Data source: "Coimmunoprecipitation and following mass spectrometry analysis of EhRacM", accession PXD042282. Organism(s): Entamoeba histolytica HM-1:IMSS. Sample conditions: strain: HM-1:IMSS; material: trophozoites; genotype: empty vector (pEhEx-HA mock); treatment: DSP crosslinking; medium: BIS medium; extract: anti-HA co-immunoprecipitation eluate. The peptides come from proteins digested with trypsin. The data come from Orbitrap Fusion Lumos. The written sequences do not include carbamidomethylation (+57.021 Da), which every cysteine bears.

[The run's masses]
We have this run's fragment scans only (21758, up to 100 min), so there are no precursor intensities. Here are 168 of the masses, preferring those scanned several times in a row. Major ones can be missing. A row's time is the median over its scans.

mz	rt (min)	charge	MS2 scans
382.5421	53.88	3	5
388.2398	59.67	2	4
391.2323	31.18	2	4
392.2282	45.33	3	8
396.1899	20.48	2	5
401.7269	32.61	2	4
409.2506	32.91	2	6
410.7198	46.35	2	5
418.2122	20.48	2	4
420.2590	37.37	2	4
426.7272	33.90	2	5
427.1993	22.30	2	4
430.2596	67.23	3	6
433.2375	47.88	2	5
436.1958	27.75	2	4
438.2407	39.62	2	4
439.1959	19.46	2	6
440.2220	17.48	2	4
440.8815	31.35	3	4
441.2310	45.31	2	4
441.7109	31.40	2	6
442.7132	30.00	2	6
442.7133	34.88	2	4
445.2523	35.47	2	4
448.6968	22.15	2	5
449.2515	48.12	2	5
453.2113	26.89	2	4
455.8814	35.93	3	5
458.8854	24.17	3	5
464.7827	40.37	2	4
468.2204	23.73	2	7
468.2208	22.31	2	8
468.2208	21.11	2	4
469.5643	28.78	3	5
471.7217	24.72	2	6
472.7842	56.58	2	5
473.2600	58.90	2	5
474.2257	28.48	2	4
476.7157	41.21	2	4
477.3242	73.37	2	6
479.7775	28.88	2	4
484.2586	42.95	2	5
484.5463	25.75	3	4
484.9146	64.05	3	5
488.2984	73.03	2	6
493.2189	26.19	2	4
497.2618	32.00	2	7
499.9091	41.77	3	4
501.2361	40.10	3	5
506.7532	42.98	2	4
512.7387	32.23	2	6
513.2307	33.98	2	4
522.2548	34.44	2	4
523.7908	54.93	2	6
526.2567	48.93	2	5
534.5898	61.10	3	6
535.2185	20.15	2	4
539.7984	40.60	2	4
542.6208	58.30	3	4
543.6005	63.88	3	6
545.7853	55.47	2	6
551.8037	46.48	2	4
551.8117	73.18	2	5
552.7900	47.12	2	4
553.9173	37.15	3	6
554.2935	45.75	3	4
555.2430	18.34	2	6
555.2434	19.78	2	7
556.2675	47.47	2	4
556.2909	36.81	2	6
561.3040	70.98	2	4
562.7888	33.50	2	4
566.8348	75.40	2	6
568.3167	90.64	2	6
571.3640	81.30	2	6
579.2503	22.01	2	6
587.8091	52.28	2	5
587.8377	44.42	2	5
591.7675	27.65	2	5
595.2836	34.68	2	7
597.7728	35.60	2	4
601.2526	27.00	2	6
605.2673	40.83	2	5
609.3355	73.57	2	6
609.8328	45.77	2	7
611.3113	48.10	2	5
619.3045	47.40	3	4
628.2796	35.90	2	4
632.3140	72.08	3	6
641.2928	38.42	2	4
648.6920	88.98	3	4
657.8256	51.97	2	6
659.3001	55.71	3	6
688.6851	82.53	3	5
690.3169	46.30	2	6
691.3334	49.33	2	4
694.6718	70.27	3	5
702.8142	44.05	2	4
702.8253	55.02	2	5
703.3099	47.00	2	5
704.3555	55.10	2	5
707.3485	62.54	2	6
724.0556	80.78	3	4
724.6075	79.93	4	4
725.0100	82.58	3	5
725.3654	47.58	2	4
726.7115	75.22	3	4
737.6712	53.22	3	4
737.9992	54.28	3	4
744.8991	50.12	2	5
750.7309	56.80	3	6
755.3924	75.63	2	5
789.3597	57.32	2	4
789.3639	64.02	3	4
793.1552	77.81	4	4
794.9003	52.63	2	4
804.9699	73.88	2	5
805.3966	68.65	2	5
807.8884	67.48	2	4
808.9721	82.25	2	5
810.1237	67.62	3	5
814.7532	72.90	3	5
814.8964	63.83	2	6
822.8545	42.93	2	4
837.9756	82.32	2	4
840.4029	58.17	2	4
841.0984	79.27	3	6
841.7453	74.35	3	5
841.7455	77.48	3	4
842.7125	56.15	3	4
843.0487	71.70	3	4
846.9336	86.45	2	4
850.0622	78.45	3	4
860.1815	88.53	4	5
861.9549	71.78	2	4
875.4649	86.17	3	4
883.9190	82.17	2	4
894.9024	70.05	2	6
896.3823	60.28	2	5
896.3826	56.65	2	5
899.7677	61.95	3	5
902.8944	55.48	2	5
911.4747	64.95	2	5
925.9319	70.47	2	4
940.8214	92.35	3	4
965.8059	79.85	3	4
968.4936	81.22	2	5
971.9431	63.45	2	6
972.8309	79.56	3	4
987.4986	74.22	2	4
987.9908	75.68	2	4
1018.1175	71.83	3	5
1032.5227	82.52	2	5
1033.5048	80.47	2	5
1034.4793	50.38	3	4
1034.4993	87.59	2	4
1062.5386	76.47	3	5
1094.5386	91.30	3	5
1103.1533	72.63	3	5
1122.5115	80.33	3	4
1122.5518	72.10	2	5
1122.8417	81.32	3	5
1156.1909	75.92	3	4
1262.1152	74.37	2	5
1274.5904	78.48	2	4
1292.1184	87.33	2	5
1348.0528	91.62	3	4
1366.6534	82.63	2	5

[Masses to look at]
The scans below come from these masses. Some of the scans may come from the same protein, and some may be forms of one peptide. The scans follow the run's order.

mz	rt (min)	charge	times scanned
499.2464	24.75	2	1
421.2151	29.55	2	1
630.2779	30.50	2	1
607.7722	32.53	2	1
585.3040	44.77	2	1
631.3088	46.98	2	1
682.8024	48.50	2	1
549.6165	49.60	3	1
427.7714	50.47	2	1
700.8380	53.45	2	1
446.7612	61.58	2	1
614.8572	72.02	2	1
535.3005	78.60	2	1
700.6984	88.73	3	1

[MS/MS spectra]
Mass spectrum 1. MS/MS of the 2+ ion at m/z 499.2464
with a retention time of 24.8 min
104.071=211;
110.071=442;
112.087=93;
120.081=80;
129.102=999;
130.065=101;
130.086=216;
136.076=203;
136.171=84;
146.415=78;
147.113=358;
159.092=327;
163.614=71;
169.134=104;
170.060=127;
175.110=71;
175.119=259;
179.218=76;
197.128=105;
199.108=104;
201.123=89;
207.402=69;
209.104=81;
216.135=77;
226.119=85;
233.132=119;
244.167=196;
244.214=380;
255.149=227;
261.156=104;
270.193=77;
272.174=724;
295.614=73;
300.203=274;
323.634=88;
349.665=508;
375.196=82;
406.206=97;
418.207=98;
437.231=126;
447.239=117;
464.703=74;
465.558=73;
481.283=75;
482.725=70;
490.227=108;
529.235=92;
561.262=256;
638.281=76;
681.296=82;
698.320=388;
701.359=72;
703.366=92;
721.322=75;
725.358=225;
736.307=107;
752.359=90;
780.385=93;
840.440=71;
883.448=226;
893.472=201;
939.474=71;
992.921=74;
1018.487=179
Call: WLHADNNK (prob. 99%)
Peak annotations: 147.113: y1; 261.156: y2; 375.196: y3; 490.227: y4; 561.262: y5; 698.320: y6; 349.665: y6²⁺; 406.206: y7²⁺; 437.231: b3; 129.102: y1-H2O; 130.086: y1-NH3; 681.296: y6-NH3; 272.174: a2; 110.071: imm H; 159.092: imm W

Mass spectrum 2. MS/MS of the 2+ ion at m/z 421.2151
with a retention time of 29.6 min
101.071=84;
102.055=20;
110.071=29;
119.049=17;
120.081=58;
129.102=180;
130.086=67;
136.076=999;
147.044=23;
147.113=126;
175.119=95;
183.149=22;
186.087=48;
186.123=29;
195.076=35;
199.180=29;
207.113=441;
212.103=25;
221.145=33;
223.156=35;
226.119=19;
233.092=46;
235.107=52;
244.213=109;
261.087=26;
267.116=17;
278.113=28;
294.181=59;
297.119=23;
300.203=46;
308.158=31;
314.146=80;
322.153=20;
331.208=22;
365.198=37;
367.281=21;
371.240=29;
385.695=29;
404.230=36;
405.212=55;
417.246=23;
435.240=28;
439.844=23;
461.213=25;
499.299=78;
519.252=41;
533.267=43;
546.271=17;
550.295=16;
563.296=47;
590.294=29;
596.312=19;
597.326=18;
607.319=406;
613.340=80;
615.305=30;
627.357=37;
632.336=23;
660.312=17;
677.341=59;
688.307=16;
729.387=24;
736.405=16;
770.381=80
Call: AYGQQFK (prob. 99%)
Peak annotations: 147.113: y1; 294.181: y2; 550.295: y4; 607.319: y5; 770.381: y6; 385.695: y6²⁺; 235.107: b2; 129.102: y1-H2O; 130.086: y1-NH3; 404.230: y3-H2O; 405.212: y3-NH3; 533.267: y4-NH3; 590.294: y5-NH3; 207.113: a2; 186.087: int. GQ; 314.146: int. GQQ; 461.213: int. GQQF; 101.071: imm Q; 120.081: imm F; 136.076: imm Y

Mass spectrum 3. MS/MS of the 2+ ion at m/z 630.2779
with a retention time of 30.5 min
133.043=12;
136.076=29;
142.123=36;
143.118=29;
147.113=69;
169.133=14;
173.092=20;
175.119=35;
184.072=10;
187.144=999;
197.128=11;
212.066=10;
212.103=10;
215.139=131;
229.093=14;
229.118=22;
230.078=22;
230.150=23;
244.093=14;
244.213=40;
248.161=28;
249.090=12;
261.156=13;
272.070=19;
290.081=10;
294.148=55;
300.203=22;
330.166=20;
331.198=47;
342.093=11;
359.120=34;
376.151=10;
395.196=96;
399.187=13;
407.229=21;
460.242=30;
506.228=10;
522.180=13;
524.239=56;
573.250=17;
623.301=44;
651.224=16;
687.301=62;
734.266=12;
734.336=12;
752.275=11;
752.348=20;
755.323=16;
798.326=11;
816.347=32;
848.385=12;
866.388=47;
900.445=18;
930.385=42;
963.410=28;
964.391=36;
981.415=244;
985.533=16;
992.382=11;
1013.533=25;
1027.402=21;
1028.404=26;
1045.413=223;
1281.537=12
Call: TIDNEYETM[+15.9949]K (prob. 99%)
Peak annotations: 147.113: y1; 294.148: y2; 395.196: y3; 524.239: y4; 687.301: y5; 816.347: y6; 930.385: y7; 1045.413: y8; 215.139: b2; 330.166: b3; 573.250: b5; 230.150: y2-CH4SO; 331.198: y3-CH4SO; 460.242: y4-CH4SO; 506.228: y4-H2O; 623.301: y5-CH4SO; 752.348: y6-CH4SO; 798.326: y6-H2O; 866.388: y7-CH4SO; 981.415: y8-CH4SO; 1027.402: y8-H2O; 197.128: b2-H2O; 187.144: a2; 229.118: int. ID; 230.078: int. DN; 244.093: int. NE; 249.090: int. TM[+15.9949]; 359.120: int. DNE; 522.180: int. DNEY; 136.076: imm Y; 1028.404: y8-H2O M+1

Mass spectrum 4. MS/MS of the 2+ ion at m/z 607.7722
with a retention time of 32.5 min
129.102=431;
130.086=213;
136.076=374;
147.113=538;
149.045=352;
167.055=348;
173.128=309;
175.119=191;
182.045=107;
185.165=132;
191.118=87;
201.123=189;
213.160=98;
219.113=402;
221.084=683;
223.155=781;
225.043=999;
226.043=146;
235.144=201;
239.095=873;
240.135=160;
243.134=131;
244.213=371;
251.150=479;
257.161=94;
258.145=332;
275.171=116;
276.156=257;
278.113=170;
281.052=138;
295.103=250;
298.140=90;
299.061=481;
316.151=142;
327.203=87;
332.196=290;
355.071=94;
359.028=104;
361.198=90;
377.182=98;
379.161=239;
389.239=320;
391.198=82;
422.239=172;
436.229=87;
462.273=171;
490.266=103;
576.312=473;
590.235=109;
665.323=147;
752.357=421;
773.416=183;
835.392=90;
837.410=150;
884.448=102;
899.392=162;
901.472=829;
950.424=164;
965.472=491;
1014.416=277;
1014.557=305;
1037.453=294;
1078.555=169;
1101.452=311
Call: LSDM[+15.9949]SNEFQK (prob. 99%)
Peak annotations: 147.113: y1; 275.171: y2; 422.239: y3; 665.323: y5; 752.357: y6; 899.392: y7; 1014.416: y8; 1101.452: y9; 201.123: b2; 316.151: b3; 129.102: y1-H2O; 130.086: y1-NH3; 257.161: y2-H2O; 258.145: y2-NH3; 835.392: y7-CH4SO; 950.424: y8-CH4SO; 1037.453: y9-CH4SO; 298.140: b3-H2O; 173.128: a2

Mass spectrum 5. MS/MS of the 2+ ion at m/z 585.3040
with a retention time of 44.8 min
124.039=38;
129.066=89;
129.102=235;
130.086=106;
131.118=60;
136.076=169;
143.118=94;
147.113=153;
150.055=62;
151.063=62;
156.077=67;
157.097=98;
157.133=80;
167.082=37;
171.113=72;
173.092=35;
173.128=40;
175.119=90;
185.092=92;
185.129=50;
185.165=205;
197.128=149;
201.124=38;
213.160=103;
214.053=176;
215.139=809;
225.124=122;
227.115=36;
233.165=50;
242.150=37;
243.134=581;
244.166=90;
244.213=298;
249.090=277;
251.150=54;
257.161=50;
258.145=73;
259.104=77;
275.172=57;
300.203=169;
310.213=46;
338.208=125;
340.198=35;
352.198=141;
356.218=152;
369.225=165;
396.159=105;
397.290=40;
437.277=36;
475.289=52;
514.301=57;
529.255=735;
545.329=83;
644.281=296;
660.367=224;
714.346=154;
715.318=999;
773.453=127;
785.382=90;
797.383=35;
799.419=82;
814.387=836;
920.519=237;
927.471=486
Call: EIIVADCPPR (prob. 99%)
Peak annotations: 175.119: y1; 369.225: y3; 529.255: y4; 644.281: y5; 715.318: y6; 814.387: y7; 927.471: y8; 243.134: b2; 356.218: b3; 352.198: y3-NH3; 225.124: b2-H2O; 338.208: b3-H2O; 437.277: b4-H2O; 215.139: a2; 143.118: int. VA-CO; 171.113: int. VA; 185.165: int. IV-CO; 213.160: int. IV

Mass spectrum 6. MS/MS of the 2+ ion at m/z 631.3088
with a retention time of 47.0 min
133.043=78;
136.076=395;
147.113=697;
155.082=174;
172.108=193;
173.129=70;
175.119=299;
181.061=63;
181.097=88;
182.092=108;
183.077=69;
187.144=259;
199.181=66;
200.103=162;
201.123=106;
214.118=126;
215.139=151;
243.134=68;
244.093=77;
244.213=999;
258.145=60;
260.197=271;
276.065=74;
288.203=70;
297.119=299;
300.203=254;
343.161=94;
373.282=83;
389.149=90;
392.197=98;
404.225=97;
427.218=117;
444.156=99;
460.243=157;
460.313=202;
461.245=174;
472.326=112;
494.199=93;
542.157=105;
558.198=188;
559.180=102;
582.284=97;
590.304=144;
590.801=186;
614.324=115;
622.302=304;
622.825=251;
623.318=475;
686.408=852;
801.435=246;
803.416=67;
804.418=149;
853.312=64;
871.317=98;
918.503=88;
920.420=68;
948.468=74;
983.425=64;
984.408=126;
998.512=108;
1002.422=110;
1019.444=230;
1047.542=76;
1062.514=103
Call: QANM[+15.9949]DPESLIK (prob. 99%)
Peak annotations: 147.113: y1; 260.197: y2; 373.282: y3; 460.313: y4; 686.408: y6; 801.435: y7; 948.468: y8; 1062.514: y9; 200.103: b2; 1002.422: b9; 998.512: y9-CH4SO; 182.092: b2-H2O; 183.077: b2-NH3; 297.119: b3-NH3; 444.156: b4-NH3; 558.198: b5-H2O; 559.180: b5-NH3; 871.317: b8-H2O; 984.408: b9-H2O; 172.108: a2; 622.302: parent-H2O²⁺; 427.218: int. PESL

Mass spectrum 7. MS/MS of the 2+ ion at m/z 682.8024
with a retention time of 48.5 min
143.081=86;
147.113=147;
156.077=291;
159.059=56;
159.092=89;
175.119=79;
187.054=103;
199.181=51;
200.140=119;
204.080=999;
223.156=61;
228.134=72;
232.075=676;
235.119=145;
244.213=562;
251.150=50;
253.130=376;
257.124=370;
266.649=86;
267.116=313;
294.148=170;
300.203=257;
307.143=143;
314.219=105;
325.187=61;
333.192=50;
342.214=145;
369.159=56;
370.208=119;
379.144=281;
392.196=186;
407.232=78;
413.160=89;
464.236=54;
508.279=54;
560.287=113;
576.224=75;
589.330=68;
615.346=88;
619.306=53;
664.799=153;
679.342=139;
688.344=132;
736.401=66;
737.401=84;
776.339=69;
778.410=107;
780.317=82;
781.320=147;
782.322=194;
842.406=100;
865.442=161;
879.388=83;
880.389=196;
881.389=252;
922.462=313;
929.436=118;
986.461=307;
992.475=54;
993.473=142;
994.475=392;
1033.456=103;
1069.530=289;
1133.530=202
Call: CAFGSYGNTLM[+15.9949]K (prob. 99%)
Peak annotations: 147.113: y1; 294.148: y2; 407.232: y3; 508.279: y4; 679.342: y6; 842.406: y7; 929.436: y8; 986.461: y9; 1133.530: y10; 232.075: b2; 379.144: b3; 615.346: y6-CH4SO; 778.410: y7-CH4SO; 865.442: y8-CH4SO; 922.462: y9-CH4SO; 1069.530: y10-CH4SO; 204.080: a2
Probable co-eluting peptide: AANILVSDDGVCK/2 at m/z 681.34, with 143.081: b2; 257.124: b3; 307.143: y2; 370.208: b4; 780.317: y7; 879.388: y8; 992.475: y9

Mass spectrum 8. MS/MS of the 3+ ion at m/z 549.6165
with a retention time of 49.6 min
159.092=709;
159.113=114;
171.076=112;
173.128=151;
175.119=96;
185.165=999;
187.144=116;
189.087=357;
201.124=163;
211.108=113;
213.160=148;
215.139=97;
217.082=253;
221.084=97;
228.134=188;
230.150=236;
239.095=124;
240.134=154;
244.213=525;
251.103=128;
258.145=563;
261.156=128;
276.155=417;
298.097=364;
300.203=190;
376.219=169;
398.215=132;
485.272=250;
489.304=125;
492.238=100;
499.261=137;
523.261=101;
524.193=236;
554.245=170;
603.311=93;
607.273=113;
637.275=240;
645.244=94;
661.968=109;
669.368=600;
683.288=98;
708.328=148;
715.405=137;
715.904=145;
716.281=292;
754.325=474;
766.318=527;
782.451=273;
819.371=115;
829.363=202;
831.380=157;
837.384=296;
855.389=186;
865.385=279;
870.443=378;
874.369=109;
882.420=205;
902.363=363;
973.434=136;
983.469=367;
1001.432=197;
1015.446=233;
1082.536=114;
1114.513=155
Call: HCPEIEVIGLTHNK (prob. 99%)
Peak annotations: 261.156: y2; 398.215: y3; 499.261: y4; 669.368: y6; 782.451: y7; 298.097: b2; 524.193: b4; 637.275: b5; 766.318: b6; 865.385: b7

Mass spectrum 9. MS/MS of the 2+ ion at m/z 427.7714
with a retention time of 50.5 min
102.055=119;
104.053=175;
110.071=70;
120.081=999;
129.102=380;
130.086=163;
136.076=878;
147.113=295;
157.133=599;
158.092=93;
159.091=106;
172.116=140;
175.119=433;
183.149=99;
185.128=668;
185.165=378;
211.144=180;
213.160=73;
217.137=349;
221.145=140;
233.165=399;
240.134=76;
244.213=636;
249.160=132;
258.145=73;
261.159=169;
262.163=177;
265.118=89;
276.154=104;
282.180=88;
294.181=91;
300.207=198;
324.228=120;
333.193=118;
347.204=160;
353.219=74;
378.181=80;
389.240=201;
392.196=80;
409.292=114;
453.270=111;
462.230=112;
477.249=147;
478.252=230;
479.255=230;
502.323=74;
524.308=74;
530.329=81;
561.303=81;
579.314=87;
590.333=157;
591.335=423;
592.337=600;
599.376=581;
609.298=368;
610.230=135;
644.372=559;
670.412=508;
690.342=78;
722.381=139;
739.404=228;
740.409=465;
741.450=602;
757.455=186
Call: IAAPLLEK (prob. 99%)
Peak annotations: 147.113: y1; 276.154: y2; 389.240: y3; 502.323: y4; 599.376: y5; 670.412: y6; 741.450: y7; 185.128: b2; 353.219: b4; 129.102: y1-H2O; 130.086: y1-NH3; 258.145: y2-H2O; 157.133: a2; 240.134: int. AAP; 282.180: int. APL; 324.228: int. PLL; 453.270: int. PLLE; 102.055: imm E

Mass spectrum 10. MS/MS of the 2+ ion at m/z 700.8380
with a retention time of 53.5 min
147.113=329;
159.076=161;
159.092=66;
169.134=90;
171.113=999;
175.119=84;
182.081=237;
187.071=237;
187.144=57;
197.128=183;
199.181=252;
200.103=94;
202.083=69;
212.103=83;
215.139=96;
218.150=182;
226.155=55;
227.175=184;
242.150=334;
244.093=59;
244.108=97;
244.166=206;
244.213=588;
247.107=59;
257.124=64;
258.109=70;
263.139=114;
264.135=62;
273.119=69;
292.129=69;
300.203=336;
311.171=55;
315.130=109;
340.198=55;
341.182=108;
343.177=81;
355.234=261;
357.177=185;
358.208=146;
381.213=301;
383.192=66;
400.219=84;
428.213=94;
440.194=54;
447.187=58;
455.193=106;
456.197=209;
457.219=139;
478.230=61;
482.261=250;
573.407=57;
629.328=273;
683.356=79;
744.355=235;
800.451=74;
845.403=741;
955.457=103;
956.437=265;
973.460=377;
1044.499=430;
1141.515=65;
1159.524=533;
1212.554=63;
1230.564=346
Call: GLADAQTDFTYAK (prob. 99%)
Peak annotations: 147.113: y1; 218.150: y2; 381.213: y3; 482.261: y4; 629.328: y5; 744.355: y6; 845.403: y7; 973.460: y8; 1044.499: y9; 1159.524: y10; 1230.564: y11; 171.113: b2; 242.150: b3; 357.177: b4; 428.213: b5; 955.457: y8-H2O; 956.437: y8-NH3; 478.230: y8-H2O²⁺; 1141.515: y10-H2O; 1212.554: y11-H2O; 400.219: a5; 159.076: int. AD-CO; 187.071: int. AD; 200.103: int. AQ; 258.109: int. ADA; 315.130: int. DAQ

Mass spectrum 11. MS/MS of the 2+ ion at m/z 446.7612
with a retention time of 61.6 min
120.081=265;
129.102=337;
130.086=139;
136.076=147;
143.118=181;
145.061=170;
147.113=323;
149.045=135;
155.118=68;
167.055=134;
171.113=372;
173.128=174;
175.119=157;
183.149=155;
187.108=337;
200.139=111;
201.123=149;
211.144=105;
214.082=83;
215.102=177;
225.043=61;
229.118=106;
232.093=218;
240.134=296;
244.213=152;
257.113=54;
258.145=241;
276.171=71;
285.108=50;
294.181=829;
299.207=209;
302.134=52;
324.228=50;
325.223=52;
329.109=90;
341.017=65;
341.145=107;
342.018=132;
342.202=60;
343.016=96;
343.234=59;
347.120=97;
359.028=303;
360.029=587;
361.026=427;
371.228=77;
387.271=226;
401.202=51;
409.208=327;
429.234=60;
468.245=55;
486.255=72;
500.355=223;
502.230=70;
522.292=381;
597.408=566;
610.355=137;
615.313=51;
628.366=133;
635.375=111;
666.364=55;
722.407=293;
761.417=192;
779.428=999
Call: IGSIIDFK (prob. 99%)
Peak annotations: 147.113: y1; 294.181: y2; 409.208: y3; 522.292: y4; 635.375: y5; 722.407: y6; 779.428: y7; 171.113: b2; 258.145: b3; 371.228: b4; 129.102: y1-H2O; 130.086: y1-NH3; 276.171: y2-H2O; 761.417: y7-H2O; 240.134: b3-H2O; 143.118: a2; 343.234: a4; 145.061: int. GS; 173.128: int. SI-CO; 201.123: int. SI; 229.118: int. ID; 342.202: int. IID; 429.234: int. SIID; 120.081: imm F

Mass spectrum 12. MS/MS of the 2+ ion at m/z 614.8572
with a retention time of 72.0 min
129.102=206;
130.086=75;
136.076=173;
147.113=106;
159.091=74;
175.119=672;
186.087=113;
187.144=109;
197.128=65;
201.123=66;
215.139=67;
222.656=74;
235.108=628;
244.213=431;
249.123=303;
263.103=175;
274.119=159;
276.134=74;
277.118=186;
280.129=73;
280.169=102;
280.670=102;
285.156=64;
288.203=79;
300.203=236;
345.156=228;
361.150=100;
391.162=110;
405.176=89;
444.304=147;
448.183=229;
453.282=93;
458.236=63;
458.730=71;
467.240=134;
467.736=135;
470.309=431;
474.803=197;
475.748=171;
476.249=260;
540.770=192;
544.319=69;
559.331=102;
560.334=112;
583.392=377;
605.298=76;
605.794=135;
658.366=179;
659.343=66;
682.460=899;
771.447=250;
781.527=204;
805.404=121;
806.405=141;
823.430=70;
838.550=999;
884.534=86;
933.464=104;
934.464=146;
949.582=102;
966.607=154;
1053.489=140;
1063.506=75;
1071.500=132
Call: DFQGVVLPVVR (prob. 99%)
Peak annotations: 175.119: y1; 470.309: y4; 583.392: y5; 682.460: y6; 781.527: y7; 838.550: y8; 966.607: y9; 263.103: b2; 391.162: b3; 448.183: b4; 453.282: y4-NH3; 949.582: y9-NH3; 235.108: a2; 186.087: int. QG; 197.128: int. PV; 276.134: int. FQ; 285.156: int. QGV

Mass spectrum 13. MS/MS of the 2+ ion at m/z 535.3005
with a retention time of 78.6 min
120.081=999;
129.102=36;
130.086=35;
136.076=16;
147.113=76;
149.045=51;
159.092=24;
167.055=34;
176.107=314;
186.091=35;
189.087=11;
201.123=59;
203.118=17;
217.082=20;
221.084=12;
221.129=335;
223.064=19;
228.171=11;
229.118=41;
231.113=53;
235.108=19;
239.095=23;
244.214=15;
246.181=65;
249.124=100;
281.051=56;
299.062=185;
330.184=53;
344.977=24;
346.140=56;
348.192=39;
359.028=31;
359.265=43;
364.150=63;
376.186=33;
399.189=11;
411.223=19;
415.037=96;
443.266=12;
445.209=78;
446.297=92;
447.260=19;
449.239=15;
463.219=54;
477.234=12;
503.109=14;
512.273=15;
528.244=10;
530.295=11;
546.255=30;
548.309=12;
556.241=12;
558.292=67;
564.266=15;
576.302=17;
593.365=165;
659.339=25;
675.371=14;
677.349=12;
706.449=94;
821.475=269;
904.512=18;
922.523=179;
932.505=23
Call: FTDIFSLVK (prob. 99%)
Peak annotations: 147.113: y1; 246.181: y2; 359.265: y3; 446.297: y4; 593.365: y5; 706.449: y6; 821.475: y7; 922.523: y8; 249.124: b2; 364.150: b3; 477.234: b4; 129.102: y1-H2O; 130.086: y1-NH3; 228.171: y2-H2O; 904.512: y8-H2O; 231.113: b2-H2O; 346.140: b3-H2O; 221.129: a2; 449.239: a4; 189.087: int. TD-CO; 201.123: int. SL; 217.082: int. TD; 229.118: int. DI; 235.108: int. FS; 330.184: int. IFS-H2O; 348.192: int. IFS; 376.186: int. DIF; 447.260: int. FSLV; 463.219: int. DIFS; 120.081: imm F

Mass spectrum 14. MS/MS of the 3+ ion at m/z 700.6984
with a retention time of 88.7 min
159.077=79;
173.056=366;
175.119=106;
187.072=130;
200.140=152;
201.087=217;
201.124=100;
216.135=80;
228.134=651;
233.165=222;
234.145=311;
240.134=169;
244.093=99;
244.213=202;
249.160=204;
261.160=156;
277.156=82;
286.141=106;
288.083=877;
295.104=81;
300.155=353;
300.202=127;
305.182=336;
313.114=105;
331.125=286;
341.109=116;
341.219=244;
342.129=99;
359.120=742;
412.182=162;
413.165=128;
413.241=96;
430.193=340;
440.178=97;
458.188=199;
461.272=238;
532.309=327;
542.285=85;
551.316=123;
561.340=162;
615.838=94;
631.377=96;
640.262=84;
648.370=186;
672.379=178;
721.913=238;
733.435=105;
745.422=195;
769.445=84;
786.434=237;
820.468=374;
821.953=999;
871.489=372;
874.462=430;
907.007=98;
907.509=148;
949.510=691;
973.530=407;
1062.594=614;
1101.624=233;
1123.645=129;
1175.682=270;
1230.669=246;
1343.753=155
Call: unidentified

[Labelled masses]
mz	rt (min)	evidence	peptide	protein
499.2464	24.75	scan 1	WLHADNNK	Leucine-rich repeat containing protein (C4LXL8)
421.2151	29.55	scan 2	AYGQQFK	Uncharacterized protein (C4M5W7)
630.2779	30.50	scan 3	TIDNEYETM[+15.9949]K	Uncharacterized protein (C4M5W7)
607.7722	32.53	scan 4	LSDM[+15.9949]SNEFQK	Uncharacterized protein (C4M5W7)
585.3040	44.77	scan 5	EIIVADCPPR	Leucine-rich repeat containing protein (C4LXL8)
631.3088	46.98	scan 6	QANM[+15.9949]DPESLIK	Leucine-rich repeat containing protein (C4LXL8)
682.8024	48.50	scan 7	CAFGSYGNTLM[+15.9949]K	Leucine-rich repeat containing protein (C4LXL8)
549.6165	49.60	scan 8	HCPEIEVIGLTHNK	Leucine-rich repeat containing protein (C4LXL8)
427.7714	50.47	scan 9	IAAPLLEK	Leucine-rich repeat containing protein (C4LXL8)
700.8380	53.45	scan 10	GLADAQTDFTYAK	Uncharacterized protein (C4M5W7)
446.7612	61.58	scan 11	IGSIIDFK	Leucine-rich repeat containing protein (C4LXL8)
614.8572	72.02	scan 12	DFQGVVLPVVR	Uncharacterized protein (C4M5W7)
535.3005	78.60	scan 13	FTDIFSLVK	Leucine-rich repeat containing protein (C4LXL8)
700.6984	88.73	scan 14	unlabelled	-

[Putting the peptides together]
- Scans 1, 5, 6, 7, 8, 9, 11 and 13: 8 peptides of Leucine-rich repeat containing protein (EHI_073580, C4LXL8). These scans cover residues 131-161, 312-321, 342-357 and 423-445 of its 504 residues.
- Scans 2, 3, 4, 10 and 12: 5 peptides of Uncharacterized protein (EHI_026470, C4M5W7). These scans cover residues 21-30, 33-42, 115-121, 157-169 and 189-199 of its 375 residues.